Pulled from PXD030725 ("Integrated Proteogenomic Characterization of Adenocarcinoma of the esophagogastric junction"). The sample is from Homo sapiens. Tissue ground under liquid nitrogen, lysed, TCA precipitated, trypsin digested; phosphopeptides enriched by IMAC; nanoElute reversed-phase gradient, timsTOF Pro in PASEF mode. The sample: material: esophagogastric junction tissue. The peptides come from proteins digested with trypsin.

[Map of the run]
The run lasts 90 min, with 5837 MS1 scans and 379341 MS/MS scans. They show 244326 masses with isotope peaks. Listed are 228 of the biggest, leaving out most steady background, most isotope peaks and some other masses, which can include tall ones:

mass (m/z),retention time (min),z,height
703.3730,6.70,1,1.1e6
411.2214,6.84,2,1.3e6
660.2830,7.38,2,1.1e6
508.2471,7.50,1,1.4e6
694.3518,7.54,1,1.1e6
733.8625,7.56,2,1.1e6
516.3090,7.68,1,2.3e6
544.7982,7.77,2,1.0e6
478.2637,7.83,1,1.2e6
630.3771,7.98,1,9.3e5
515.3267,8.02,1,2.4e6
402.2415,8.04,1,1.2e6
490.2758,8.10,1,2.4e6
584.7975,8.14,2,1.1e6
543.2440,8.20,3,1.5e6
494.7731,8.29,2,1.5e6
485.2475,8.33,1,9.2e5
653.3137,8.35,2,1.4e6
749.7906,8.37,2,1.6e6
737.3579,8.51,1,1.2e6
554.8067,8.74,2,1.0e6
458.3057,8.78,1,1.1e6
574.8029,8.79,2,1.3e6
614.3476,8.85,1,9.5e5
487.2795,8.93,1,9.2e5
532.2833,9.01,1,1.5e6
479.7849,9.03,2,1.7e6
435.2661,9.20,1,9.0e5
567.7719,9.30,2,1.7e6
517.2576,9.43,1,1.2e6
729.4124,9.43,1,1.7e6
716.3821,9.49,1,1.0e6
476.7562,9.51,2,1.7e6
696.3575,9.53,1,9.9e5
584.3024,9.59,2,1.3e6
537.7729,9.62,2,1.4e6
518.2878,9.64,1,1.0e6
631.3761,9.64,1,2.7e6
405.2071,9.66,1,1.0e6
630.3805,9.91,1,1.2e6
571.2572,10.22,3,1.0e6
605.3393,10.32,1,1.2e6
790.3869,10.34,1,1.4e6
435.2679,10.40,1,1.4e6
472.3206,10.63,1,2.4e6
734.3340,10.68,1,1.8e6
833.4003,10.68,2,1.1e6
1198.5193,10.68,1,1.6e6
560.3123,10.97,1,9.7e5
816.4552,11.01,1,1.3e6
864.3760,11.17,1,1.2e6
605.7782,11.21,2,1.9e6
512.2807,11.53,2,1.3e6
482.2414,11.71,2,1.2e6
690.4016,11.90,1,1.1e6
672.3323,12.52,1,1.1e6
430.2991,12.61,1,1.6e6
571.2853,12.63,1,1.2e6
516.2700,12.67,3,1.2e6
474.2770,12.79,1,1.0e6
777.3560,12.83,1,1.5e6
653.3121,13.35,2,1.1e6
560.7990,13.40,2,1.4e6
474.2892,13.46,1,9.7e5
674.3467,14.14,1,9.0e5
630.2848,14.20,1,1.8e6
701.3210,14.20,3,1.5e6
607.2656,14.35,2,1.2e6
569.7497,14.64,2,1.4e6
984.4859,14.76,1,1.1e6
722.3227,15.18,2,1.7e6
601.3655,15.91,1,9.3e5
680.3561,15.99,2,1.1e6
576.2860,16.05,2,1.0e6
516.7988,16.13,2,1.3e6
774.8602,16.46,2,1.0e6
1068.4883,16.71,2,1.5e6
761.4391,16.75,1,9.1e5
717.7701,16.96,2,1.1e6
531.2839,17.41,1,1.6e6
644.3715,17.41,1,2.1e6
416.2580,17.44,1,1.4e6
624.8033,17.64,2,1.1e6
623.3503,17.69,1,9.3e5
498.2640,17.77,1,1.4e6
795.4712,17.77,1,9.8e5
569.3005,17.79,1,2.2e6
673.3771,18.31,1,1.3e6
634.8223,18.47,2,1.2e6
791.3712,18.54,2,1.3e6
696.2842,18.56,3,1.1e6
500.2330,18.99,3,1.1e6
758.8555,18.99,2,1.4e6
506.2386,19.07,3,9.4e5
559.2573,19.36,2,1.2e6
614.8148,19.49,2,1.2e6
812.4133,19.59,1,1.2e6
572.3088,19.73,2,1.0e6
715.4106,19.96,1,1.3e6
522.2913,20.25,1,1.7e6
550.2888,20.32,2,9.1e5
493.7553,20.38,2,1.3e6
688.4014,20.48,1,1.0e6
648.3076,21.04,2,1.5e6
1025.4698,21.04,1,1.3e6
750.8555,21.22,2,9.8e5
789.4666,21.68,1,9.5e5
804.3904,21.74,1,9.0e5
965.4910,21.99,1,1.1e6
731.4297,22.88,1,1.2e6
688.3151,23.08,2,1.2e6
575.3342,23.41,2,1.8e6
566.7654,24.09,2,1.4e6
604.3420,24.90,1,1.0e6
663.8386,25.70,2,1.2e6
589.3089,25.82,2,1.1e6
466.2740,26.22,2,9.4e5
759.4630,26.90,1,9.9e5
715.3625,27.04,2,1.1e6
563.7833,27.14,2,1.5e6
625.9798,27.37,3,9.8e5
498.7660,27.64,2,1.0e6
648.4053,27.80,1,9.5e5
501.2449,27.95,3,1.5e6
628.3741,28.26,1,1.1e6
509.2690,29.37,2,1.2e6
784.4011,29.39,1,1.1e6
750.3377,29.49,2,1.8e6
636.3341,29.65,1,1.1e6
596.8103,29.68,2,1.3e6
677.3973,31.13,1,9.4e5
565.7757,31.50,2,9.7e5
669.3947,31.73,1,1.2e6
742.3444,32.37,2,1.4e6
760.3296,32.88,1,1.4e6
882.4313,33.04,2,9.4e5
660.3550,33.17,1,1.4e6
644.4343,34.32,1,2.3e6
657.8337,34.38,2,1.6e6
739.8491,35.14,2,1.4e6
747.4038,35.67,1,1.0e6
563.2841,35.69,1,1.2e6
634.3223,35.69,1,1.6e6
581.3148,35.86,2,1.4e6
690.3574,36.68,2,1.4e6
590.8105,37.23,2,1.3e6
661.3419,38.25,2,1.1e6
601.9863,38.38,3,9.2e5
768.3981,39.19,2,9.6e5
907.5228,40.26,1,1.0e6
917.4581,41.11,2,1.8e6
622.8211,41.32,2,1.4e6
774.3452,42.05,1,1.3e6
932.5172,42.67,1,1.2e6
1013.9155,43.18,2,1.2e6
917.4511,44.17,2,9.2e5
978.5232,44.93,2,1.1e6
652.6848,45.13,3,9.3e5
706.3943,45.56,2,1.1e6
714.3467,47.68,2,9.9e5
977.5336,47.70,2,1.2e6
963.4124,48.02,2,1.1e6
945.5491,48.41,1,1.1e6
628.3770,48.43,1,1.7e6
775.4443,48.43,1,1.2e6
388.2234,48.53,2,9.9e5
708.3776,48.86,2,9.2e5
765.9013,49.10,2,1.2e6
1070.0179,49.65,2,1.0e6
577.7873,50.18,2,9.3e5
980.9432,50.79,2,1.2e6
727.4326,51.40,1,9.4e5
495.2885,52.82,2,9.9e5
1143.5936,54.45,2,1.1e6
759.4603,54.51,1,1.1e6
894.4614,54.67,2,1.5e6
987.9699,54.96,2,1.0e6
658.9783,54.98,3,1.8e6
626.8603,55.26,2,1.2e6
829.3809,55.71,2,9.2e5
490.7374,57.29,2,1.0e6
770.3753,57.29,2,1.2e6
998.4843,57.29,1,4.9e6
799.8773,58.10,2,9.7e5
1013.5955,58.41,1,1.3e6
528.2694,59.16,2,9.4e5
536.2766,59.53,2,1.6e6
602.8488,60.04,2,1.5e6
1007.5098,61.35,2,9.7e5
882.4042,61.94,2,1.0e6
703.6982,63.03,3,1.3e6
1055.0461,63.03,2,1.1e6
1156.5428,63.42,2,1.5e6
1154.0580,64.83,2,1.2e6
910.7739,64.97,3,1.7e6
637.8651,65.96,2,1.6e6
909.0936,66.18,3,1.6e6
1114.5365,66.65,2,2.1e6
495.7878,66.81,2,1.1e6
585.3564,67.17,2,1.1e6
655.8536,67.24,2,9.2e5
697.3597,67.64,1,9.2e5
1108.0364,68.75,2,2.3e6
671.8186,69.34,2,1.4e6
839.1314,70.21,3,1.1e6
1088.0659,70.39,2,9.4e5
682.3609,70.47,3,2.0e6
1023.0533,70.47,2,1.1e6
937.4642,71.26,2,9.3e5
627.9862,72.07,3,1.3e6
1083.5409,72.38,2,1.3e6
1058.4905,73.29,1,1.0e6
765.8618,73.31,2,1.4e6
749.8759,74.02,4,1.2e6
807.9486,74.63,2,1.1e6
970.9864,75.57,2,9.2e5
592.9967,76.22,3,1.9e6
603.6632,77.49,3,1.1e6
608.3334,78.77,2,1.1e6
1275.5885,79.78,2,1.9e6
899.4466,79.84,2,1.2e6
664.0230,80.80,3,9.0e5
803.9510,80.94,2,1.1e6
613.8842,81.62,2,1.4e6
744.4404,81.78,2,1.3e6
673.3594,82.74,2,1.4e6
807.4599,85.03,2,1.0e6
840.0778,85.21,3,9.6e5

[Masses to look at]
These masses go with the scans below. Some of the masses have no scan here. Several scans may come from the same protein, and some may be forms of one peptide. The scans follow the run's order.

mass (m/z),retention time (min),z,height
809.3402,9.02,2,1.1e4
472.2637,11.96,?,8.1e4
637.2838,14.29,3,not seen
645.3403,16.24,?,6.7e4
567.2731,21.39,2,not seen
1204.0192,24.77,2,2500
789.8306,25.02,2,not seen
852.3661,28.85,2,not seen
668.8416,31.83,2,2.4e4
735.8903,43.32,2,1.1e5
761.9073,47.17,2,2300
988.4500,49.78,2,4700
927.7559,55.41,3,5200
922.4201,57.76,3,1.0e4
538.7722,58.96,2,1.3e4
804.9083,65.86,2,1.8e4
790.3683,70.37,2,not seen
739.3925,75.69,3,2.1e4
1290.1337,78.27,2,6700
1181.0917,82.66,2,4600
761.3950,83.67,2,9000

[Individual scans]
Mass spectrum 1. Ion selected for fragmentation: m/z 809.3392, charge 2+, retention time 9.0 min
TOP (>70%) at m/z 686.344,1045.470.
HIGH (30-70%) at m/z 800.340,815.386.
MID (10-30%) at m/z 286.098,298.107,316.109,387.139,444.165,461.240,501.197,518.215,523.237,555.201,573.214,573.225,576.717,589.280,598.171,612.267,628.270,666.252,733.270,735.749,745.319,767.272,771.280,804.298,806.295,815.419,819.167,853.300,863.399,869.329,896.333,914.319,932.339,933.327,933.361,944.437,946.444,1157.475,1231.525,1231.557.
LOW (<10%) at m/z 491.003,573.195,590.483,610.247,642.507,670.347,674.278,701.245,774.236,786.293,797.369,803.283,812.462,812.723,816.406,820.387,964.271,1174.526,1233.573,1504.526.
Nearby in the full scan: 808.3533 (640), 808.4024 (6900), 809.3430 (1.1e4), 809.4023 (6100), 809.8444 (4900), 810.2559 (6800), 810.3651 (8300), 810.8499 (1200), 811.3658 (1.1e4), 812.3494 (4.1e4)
Peaks accounted for:
mz,ion
461.240,y5
686.344,y8 +PGA
815.386,y9 +E
944.437,y10 +E
1045.470,y11 +T
523.237,y11(2+)
1174.526,y12 +E
1231.557,y13 +G
316.109,b3 +EAD
444.165,b5 +AG
573.214,b6 +E
932.339,b9 +TEE
1157.475,b12 +PGA
797.369,y9-18
298.107,b3-18
555.201,b6-18
800.340,prec-18(2+)
Possible sequences:
1. EADAGETEEPGAEGAGK: near certain, 99%

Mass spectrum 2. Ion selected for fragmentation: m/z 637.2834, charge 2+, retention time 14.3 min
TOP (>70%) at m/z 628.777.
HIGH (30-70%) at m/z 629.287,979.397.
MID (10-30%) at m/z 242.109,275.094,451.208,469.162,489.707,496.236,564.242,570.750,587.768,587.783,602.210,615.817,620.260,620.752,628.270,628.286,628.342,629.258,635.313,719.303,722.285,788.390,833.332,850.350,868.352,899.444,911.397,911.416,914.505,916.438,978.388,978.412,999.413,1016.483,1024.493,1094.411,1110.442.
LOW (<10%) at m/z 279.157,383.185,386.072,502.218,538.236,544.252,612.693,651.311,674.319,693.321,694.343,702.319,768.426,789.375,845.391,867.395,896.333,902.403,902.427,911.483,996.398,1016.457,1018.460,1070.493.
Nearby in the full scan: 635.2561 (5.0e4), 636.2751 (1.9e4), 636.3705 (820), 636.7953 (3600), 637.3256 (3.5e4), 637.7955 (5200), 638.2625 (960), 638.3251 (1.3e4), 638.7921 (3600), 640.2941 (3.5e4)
Peaks accounted for:
mz,ion
538.236,y4
651.311,y5 +L
788.390,y6 +H
902.427,y7 +N
1016.457,y8 +N
867.395,b7
564.242,b9(2+) +EM
469.162,b4-17
719.303,b6-17
850.350,b7-17
978.412,b8-18
979.397,b8-17
489.707,b8-18(2+)
1110.442,b9-17
628.286,prec-18(2+)
628.777,prec-17(2+)
496.236,int(NHLM)
Possible sequences:
1. QENNHLMEMK: near certain, 99%

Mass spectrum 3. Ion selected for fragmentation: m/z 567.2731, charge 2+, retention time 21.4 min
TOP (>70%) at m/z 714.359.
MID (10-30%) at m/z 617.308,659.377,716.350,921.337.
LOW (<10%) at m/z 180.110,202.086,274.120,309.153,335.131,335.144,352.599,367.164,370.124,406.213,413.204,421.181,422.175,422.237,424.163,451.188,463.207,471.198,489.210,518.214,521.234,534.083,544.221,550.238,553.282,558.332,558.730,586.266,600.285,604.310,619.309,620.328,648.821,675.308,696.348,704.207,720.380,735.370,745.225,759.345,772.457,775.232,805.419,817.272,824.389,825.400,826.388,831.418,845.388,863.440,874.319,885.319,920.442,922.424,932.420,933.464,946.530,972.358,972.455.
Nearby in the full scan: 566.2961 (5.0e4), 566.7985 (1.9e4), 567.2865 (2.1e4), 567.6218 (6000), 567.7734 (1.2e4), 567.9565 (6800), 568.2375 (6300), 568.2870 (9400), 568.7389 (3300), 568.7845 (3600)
Peaks accounted for:
mz,ion
421.181,y3 +C[+57.0215]NK
617.308,y5 +PV
309.153,y5(2+)
714.359,y6 +P
600.285,y5-17
825.400,y7-17
413.204,y7-17(2+)
972.455,y8-17
274.120,b3-18
696.348,b7-17
422.237,int(QPPV)
471.198,int(PVC[+57.0215]N)
Possible sequences:
1. GSFQPPVC[+57.0215]NK: very likely, 90%

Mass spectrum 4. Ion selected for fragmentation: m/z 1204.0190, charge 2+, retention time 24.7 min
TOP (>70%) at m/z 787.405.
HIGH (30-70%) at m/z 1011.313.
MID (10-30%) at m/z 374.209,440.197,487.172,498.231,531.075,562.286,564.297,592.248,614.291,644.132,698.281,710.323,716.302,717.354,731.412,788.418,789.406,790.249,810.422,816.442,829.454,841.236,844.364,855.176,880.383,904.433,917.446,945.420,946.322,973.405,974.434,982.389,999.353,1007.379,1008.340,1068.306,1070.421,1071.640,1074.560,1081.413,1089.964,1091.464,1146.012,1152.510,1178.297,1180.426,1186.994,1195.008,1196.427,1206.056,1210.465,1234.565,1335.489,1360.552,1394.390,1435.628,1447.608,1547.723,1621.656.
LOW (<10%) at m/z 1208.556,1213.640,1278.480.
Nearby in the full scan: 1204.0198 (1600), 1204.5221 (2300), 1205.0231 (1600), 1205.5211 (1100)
Peaks accounted for:
mz,ion
562.286,y5
787.405,y8 +PAG
1089.964,y22(2+)
716.302,b7
844.364,b9 +GA
973.405,b10 +E
1335.489,b13 +DSC[+57.0215]
1070.421,b11-18
1195.008,prec-18(2+)
Possible sequences:
1. VEAEESAGAEDSC[+57.0215]GLDPAGSQTAR: very likely, 90%

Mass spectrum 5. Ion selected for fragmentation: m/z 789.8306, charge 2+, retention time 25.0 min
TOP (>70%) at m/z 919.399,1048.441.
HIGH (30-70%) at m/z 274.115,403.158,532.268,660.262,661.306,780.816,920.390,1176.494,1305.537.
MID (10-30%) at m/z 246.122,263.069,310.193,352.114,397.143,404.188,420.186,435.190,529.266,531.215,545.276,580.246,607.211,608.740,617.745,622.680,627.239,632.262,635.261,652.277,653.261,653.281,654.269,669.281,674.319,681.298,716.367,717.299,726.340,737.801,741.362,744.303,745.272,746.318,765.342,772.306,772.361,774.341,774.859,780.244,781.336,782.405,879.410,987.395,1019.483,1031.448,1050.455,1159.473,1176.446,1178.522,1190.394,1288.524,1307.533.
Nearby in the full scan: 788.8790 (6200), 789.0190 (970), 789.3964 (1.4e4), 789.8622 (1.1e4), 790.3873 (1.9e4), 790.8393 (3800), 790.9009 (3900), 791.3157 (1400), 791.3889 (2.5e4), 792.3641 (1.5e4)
Peaks accounted for:
mz,ion
532.268,y4
661.306,y5 +E
919.399,y7 +EE
1048.441,y8 +E
1176.494,y9 +Q
1305.537,y10 +E
653.281,y10(2+)
746.318,y11(2+) +W
274.115,b2 +SW
403.158,b3 +E
531.215,b4 +Q
660.262,b5 +E
1176.446,b9
772.361,y6-18
1159.473,y9-17
580.246,y9-17(2+)
1288.524,y10-17
737.801,y11-17(2+)
246.122,a2
632.262,a5
780.816,prec-18(2+)
Possible sequences:
1. SWEQEEEEEEVR: near certain, 99%

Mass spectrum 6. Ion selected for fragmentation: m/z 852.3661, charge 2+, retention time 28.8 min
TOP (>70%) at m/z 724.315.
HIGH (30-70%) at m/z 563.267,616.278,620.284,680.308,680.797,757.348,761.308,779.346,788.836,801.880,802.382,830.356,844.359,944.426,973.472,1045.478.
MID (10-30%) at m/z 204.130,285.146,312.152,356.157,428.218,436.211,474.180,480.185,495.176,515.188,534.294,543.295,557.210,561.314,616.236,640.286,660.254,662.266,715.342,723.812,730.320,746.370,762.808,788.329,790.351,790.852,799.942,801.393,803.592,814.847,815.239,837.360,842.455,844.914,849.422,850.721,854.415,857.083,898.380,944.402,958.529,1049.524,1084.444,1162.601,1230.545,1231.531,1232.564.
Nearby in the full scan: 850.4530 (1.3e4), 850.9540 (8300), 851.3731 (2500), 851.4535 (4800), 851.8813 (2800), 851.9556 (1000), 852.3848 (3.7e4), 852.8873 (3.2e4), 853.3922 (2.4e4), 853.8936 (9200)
Peaks accounted for:
mz,ion
204.130,y2 +GK
563.267,y5 +ETE
620.284,y6 +G
757.348,y7 +H
1230.545,y10 +WTW
680.308,y11(2+) +E
723.812,y12(2+) +S
788.329,y13(2+) +E
474.180,b5
660.254,b6 +W
761.308,b7 +T
1084.444,b9 +WH
779.346,y13-18(2+)
814.847,y14-18(2+)
Possible sequences:
1. GAESEWTWHGETEGK: near certain, 99%

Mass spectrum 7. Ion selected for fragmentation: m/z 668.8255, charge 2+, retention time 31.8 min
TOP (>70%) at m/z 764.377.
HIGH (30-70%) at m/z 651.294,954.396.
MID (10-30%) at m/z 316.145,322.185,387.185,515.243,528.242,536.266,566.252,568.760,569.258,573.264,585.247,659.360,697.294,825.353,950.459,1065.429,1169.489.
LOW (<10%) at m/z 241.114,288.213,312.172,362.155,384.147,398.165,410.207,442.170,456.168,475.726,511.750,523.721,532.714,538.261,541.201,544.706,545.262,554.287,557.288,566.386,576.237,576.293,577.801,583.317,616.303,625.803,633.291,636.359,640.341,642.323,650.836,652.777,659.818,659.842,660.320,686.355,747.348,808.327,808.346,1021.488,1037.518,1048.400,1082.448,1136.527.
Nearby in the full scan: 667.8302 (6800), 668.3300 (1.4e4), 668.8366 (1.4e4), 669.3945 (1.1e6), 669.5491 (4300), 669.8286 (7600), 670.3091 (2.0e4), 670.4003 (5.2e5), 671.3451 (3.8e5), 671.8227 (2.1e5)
Peaks accounted for:
mz,ion
312.172,y2 +HR
536.266,y4 +SH
651.294,y5 +D
764.377,y6 +L
950.459,y7 +W
475.726,y7(2+)
1021.488,y8 +A
1136.527,y9 +D
568.760,y9(2+)
316.145,b3 +SLD
387.185,b4 +A
573.264,b5 +W
686.355,b6 +L
633.291,y5-18
747.348,y6-17
616.303,y10-18(2+)
659.818,prec-18(2+)
660.320,prec-17(2+)
362.155,int(SHH)
569.258,y9(2+)+i
Possible sequences:
1. SLDAWLDSHHR: near certain, 99%

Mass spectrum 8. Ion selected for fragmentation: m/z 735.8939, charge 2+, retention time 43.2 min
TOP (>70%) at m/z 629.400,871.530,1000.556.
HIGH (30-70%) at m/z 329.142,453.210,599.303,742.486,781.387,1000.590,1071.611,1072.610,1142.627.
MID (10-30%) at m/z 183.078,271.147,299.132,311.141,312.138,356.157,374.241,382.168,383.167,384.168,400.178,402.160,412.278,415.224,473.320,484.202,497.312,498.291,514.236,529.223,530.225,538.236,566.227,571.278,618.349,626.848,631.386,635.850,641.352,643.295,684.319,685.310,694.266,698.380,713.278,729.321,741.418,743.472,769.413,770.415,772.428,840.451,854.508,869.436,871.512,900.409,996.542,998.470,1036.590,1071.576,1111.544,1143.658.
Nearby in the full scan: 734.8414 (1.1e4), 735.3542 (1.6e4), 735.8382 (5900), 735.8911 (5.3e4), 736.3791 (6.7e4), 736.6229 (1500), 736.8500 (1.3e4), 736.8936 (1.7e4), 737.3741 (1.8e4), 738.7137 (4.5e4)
Peaks accounted for:
mz,ion
374.241,y4
629.400,y7 +GVV
742.486,y8 +L
871.530,y9 +E
1000.556,y10 +E
1071.611,y11 +A
1142.627,y12 +A
635.850,y13(2+) +Q
329.142,b3 +EAQ
400.178,b4 +A
998.470,b10
854.508,y9-17
626.848,y13-18(2+)
183.078,b2-18
311.141,b3-18
382.168,b4-18
453.210,b5-18
1072.610,y11+i
Possible sequences:
1. EAQAAEELGVVAVGK: near certain, 99%

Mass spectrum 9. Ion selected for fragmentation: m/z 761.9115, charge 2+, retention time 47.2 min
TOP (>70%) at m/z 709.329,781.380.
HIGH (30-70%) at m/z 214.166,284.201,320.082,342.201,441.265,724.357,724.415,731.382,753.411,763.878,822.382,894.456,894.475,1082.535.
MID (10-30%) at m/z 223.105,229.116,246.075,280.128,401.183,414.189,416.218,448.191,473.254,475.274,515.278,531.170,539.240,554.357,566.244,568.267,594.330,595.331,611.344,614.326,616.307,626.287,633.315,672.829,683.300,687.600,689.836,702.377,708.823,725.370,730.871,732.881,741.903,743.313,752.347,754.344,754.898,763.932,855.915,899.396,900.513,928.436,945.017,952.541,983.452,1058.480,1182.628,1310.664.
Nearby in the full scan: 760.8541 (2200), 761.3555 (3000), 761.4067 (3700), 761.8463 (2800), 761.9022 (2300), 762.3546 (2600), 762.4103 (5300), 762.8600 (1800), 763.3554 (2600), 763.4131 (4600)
Peaks accounted for:
mz,ion
568.267,y4
724.357,y6 +GV
781.380,y7 +G
894.475,y8 +I
1082.535,y10 +ST
1310.664,y12 +EV
342.201,b3 +LVE
441.265,b4 +V
611.344,b6-18
724.415,b7-18
Possible sequences:
1. LVEVSTIGGVTYER: near certain, 99%

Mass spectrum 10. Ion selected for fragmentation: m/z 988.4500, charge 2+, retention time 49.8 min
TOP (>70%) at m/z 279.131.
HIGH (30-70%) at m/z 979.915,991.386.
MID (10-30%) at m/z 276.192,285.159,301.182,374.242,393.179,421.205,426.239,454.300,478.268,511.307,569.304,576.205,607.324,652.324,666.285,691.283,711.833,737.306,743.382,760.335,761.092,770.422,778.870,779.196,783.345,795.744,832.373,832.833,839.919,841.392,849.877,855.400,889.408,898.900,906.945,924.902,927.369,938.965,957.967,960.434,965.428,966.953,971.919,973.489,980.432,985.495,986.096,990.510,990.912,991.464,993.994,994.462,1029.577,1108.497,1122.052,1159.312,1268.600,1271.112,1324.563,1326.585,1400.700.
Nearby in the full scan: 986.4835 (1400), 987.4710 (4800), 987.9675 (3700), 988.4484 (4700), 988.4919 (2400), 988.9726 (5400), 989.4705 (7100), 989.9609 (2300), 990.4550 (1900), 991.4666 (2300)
Peaks accounted for:
mz,ion
279.131,y2 +PY
393.179,y3 +N
737.306,y6 +EQS
980.432,y8 +DK
1108.497,y9 +Q
1324.563,y11 +SE
374.242,b3 +ILF
652.324,b5 +YD
783.345,b13-18(2+)
889.408,b15-17(2+)
Possible sequences:
1. ILFYDSEQDKEQSNPY: likely, 80%

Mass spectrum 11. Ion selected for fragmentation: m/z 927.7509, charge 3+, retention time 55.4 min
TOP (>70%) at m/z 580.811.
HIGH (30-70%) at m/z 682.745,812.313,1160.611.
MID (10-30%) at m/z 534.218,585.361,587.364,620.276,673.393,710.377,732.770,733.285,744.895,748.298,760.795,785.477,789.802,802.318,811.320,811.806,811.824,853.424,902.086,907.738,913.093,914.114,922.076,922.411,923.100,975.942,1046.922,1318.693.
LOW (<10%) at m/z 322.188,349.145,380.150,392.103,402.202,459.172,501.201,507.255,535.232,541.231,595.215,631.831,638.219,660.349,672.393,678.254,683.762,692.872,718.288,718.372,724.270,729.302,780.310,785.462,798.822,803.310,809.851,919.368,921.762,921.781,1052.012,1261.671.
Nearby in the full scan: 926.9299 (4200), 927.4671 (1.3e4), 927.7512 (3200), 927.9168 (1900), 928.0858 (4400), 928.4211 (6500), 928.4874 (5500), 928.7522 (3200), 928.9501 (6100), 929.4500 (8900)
Peaks accounted for:
mz,ion
585.361,y5
672.393,y6 +S
785.477,y7 +I
1160.611,y10 +PDY
580.811,y10(2+)
1261.671,y11 +T
1318.693,y12 +G
744.895,y14(2+) +AV
459.172,b8(2+)
682.745,b12(2+)
760.795,b14(2+) +VG
811.320,b15(2+) +T
638.219,b11-18(2+)
802.318,b15-18(2+)
921.762,prec-18(3+)
922.076,prec-17(3+)
811.824,b15(2+)+i
922.411,prec-17(3+)+i
Possible sequences:
1. MDETGM[+15.9949]VHC[+57.0215]DTAVGTPDYISPEVLK: toss-up, 50%
2. M[+15.9949]DETGMVHC[+57.0215]DTAVGTPDYISPEVLK: toss-up, 40%

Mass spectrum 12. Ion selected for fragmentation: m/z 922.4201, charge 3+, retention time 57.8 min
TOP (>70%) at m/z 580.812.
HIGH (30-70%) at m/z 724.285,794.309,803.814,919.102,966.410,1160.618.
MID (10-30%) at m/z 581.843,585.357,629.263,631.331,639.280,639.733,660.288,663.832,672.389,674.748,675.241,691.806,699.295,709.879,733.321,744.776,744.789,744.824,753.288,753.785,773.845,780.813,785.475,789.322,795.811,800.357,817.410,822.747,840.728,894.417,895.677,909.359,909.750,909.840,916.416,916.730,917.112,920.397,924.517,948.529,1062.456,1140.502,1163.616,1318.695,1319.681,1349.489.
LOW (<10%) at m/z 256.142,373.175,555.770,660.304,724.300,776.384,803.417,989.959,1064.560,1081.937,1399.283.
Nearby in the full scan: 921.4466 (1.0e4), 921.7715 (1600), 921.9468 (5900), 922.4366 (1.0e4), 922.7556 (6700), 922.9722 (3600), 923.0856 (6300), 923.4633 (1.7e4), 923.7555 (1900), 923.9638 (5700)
Peaks accounted for:
mz,ion
585.357,y5
672.389,y6 +S
785.475,y7 +I
948.529,y8 +Y
1160.618,y10 +PD
580.812,y10(2+)
631.331,y11(2+) +T
1318.695,y12 +G
674.748,b12(2+)
724.285,b13(2+) +V
909.359,b17(2+)
794.309,b15-18(2+)
1081.937,b20-18(2+)
916.416,prec-18(3+)
916.730,prec-17(3+)
Possible sequences:
1. MDETGMVHC[+57.0215]DTAVGTPDYISPEVLK: very likely, 90%

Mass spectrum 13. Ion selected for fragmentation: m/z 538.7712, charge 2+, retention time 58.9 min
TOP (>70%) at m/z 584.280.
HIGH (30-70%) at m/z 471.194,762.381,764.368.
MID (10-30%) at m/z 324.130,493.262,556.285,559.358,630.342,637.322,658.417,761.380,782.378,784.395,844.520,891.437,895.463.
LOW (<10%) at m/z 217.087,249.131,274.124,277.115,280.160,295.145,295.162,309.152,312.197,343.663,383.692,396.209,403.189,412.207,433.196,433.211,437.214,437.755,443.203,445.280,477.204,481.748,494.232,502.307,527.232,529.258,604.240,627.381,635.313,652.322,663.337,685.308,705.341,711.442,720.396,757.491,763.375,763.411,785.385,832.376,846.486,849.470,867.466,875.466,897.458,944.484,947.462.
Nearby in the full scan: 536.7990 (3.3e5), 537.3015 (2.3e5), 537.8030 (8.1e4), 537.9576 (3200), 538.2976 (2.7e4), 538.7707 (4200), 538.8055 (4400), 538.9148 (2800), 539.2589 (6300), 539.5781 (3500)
Peaks accounted for:
mz,ion
295.162,y2 +LY
396.209,y3 +T
493.262,y4 +P
324.130,b3 +GHE
471.194,b4 +F
584.280,b5 +I
782.378,b7 +PT
895.463,b8 +L
764.368,b7-18
443.203,a4
556.285,a5
867.466,a8
Possible sequences:
1. GHEFIPTLY: near certain, 99%

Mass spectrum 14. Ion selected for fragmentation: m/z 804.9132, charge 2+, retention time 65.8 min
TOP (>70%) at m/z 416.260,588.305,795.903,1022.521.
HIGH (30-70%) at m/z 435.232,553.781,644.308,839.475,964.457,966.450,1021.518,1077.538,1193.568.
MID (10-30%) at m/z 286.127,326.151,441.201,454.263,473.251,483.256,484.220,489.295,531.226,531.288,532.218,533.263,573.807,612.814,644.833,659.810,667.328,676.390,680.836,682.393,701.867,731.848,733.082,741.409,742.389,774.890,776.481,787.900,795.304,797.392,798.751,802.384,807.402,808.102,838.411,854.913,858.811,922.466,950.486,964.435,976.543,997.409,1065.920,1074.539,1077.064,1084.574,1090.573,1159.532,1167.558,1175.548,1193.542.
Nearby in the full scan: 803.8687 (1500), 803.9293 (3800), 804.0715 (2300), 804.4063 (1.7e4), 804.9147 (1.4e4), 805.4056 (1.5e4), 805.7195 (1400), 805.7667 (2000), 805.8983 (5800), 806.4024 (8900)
Peaks accounted for: none made
Possible sequences: no reliable match

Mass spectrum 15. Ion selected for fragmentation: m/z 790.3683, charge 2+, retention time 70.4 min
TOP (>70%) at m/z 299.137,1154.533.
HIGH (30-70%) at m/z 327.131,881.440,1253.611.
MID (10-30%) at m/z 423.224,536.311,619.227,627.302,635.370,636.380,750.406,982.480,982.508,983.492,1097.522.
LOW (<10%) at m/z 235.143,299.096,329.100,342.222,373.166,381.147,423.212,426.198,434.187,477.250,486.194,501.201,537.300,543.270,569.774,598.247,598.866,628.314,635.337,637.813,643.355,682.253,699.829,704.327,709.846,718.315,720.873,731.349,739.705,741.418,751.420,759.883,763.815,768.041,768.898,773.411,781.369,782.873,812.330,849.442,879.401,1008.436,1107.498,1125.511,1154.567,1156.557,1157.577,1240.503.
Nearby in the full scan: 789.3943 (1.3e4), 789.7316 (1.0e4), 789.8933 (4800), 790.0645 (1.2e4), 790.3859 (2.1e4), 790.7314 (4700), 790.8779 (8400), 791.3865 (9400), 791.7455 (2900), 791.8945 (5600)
Peaks accounted for:
mz,ion
423.224,y3 +FEK
536.311,y4 +L
635.370,y5 +V
750.406,y6 +D
881.440,y7 +M
982.480,y8 +T
1097.522,y9 +D
1154.533,y10 +G
1253.611,y11 +V
627.302,y11(2+)
327.131,b2 +YY
426.198,b3 +V
598.247,b5 +GD
699.829,y12-18(2+)
812.330,b7-18
299.137,a2
781.369,prec-18(2+)
Possible sequences:
1. YYVGDTMDVLFEK: near certain, 99%

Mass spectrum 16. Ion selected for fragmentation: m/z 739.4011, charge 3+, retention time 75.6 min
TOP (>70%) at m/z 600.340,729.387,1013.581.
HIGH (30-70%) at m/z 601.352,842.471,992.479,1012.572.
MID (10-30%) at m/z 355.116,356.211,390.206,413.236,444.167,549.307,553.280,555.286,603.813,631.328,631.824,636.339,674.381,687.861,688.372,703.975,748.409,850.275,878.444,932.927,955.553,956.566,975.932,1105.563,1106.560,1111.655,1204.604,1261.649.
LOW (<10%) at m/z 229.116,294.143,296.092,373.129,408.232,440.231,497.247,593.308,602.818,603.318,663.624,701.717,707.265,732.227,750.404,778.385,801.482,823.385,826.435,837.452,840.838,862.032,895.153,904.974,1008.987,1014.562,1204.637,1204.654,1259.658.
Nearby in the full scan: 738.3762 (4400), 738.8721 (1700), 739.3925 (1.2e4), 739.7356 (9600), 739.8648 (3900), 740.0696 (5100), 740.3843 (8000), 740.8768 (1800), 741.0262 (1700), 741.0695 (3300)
Peaks accounted for:
mz,ion
390.206,y3 +NTR
600.340,y5 +PI
729.387,y6 +E
842.471,y7 +L
955.553,y8 +L
1012.572,y9 +G
1111.655,y10 +V
549.307,b6
748.409,b8 +AQ
992.479,b10 +ED
1105.563,b11 +L
553.280,b11(2+)
1204.637,b12 +V
602.818,b12(2+)
1261.649,b13 +G
631.328,b13(2+)
687.861,b14(2+) +L
229.116,int(DL)
413.236,int(GLLE)
603.318,b12(2+)+i
631.824,b13(2+)+i
1013.581,y9+i
1106.560,b11+i
Possible sequences:
1. HAAGVLAQEDLVGLLEPINTR: near certain, 99%

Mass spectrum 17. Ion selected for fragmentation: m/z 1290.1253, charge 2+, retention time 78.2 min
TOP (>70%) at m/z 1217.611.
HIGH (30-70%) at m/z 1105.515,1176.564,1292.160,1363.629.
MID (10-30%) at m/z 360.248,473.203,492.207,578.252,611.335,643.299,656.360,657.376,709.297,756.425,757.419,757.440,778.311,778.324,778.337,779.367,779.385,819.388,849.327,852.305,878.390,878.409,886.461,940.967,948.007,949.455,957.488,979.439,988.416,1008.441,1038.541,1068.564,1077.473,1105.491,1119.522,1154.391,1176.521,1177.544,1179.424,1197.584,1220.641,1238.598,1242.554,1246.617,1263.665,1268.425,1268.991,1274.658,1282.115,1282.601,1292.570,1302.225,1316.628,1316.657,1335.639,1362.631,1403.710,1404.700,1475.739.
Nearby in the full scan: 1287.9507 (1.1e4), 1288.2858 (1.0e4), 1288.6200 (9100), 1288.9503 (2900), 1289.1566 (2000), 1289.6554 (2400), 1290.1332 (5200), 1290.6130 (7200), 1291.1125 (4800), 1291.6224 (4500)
Peaks accounted for:
mz,ion
656.360,y6
757.419,y7 +T
886.461,y8 +E
957.488,y9 +A
1217.611,y11 +PY
1403.710,y12 +W
578.252,b7
778.337,b9 +EA
1105.515,b12 +VEV
1176.564,b13 +A
1362.631,b14 +W
1363.629,b14+i
Possible sequences:
1. AAGSSGFEAVEVAWPYAETPEALAR: very likely, 90%

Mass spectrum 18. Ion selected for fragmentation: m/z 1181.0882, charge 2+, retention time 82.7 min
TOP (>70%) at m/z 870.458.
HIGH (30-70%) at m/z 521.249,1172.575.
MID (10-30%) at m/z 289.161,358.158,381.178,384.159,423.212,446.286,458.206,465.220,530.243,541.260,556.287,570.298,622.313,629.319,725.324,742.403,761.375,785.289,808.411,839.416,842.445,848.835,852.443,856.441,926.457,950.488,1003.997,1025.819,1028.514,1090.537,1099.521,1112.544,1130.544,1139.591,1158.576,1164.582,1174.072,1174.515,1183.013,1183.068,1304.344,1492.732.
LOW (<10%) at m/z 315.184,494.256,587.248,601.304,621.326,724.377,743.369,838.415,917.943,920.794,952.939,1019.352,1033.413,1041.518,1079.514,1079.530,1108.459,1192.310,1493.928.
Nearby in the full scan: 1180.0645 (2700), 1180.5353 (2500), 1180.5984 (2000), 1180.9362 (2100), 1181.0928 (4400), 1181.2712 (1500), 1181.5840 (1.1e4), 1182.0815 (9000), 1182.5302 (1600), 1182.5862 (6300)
Peaks accounted for:
mz,ion
289.161,y3 +GGR
521.249,y5 +TM
1079.514,y11
1041.518,b8
725.324,b6-17
838.415,b7-17
1172.575,prec-17(2+)
839.416,b7-17+i
Possible sequences:
1. QNVDVWLWQLEGSSVVTMGGR: very likely, 90%

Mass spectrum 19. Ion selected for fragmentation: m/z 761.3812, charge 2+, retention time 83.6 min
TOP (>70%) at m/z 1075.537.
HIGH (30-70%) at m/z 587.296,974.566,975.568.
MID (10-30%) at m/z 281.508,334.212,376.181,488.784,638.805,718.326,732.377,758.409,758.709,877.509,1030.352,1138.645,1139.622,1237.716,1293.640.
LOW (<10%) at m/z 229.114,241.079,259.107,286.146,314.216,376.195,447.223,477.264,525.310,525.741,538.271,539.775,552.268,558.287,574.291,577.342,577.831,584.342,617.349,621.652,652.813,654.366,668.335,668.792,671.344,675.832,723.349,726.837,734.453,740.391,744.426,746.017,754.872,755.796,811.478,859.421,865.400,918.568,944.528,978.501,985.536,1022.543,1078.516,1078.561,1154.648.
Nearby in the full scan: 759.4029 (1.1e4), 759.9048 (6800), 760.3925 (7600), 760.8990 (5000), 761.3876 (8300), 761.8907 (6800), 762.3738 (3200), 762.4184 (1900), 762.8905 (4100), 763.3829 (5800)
Peaks accounted for:
mz,ion
587.296,y4
718.326,y5 +M
865.400,y6 +F
978.501,y7 +L
1075.537,y8 +P
538.271,y8(2+)
1293.640,y10 +FA
229.114,b2 +VE
376.181,b3 +F
447.223,b4 +A
286.146,y2-18
638.805,y10-17(2+)
Possible sequences:
1. VEFAPLFMPWER: near certain, 99%

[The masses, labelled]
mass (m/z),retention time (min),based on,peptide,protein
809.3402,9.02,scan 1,EADAGETEEPGAEGAGK,APOBR
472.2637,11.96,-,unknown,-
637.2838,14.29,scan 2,QENNHLMEMK,ROCK2
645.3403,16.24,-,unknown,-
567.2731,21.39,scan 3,GSFQPPVC[+57.0215]NK,HAAO
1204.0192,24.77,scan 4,VEAEESAGAEDSC[+57.0215]GLDPAGSQTAR,APOBR
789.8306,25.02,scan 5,SWEQEEEEEEVR,APOBR
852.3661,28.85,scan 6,GAESEWTWHGETEGK,APOBR
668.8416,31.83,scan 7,SLDAWLDSHHR,HAAO
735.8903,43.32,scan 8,EAQAAEELGVVAVGK,APOBR
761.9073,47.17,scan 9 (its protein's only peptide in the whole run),LVEVSTIGGVTYER,FABP6 (rests on one peptide)
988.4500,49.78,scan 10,ILFYDSEQDKEQSNPY (uncertain),"ROCK2, if the peptide is right"
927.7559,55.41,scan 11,MDETGM[+15.9949]VHC[+57.0215]DTAVGTPDYISPEVLK (site uncertain),ROCK2
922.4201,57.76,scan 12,MDETGMVHC[+57.0215]DTAVGTPDYISPEVLK,ROCK2
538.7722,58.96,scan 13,GHEFIPTLY,ROCK2 (or a close relative)
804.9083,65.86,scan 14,unknown,-
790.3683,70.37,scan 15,YYVGDTMDVLFEK,HAAO
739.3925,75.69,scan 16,HAAGVLAQEDLVGLLEPINTR,HYI
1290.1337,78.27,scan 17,AAGSSGFEAVEVAWPYAETPEALAR,HYI
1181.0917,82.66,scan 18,QNVDVWLWQLEGSSVVTMGGR,HAAO
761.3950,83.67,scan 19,VEFAPLFMPWER,MOGAT2

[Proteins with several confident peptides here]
- Scans 1, 4, 5, 6 and 8: 5 peptides of Apolipoprotein B receptor (APOBR, Q0VD83). These scans cover residues 40-54, 175-186, 195-209, 230-246 and 841-864 of its 1097 residues.
- Scans 2, 11, 12 and 13: 3 peptides of Rho-associated protein kinase 2 (ROCK2, O75116). These scans cover residues 239-263, 829-838 and 1260-1268 of its 1388 residues. 1 of the peptides could also come from a close relative. Scan 10 may belong here too.
- Scans 3, 7, 15 and 18: 4 peptides of 3-hydroxyanthranilate 3,4-dioxygenase (HAAO, P46952). These scans cover residues 16-25, 118-130, 182-192 and 224-244 of its 286 residues.
- Scans 16 and 17: 2 peptides of Putative hydroxypyruvate isomerase (HYI, Q5T013). These scans cover residues 26-50 and 135-155 of its 277 residues.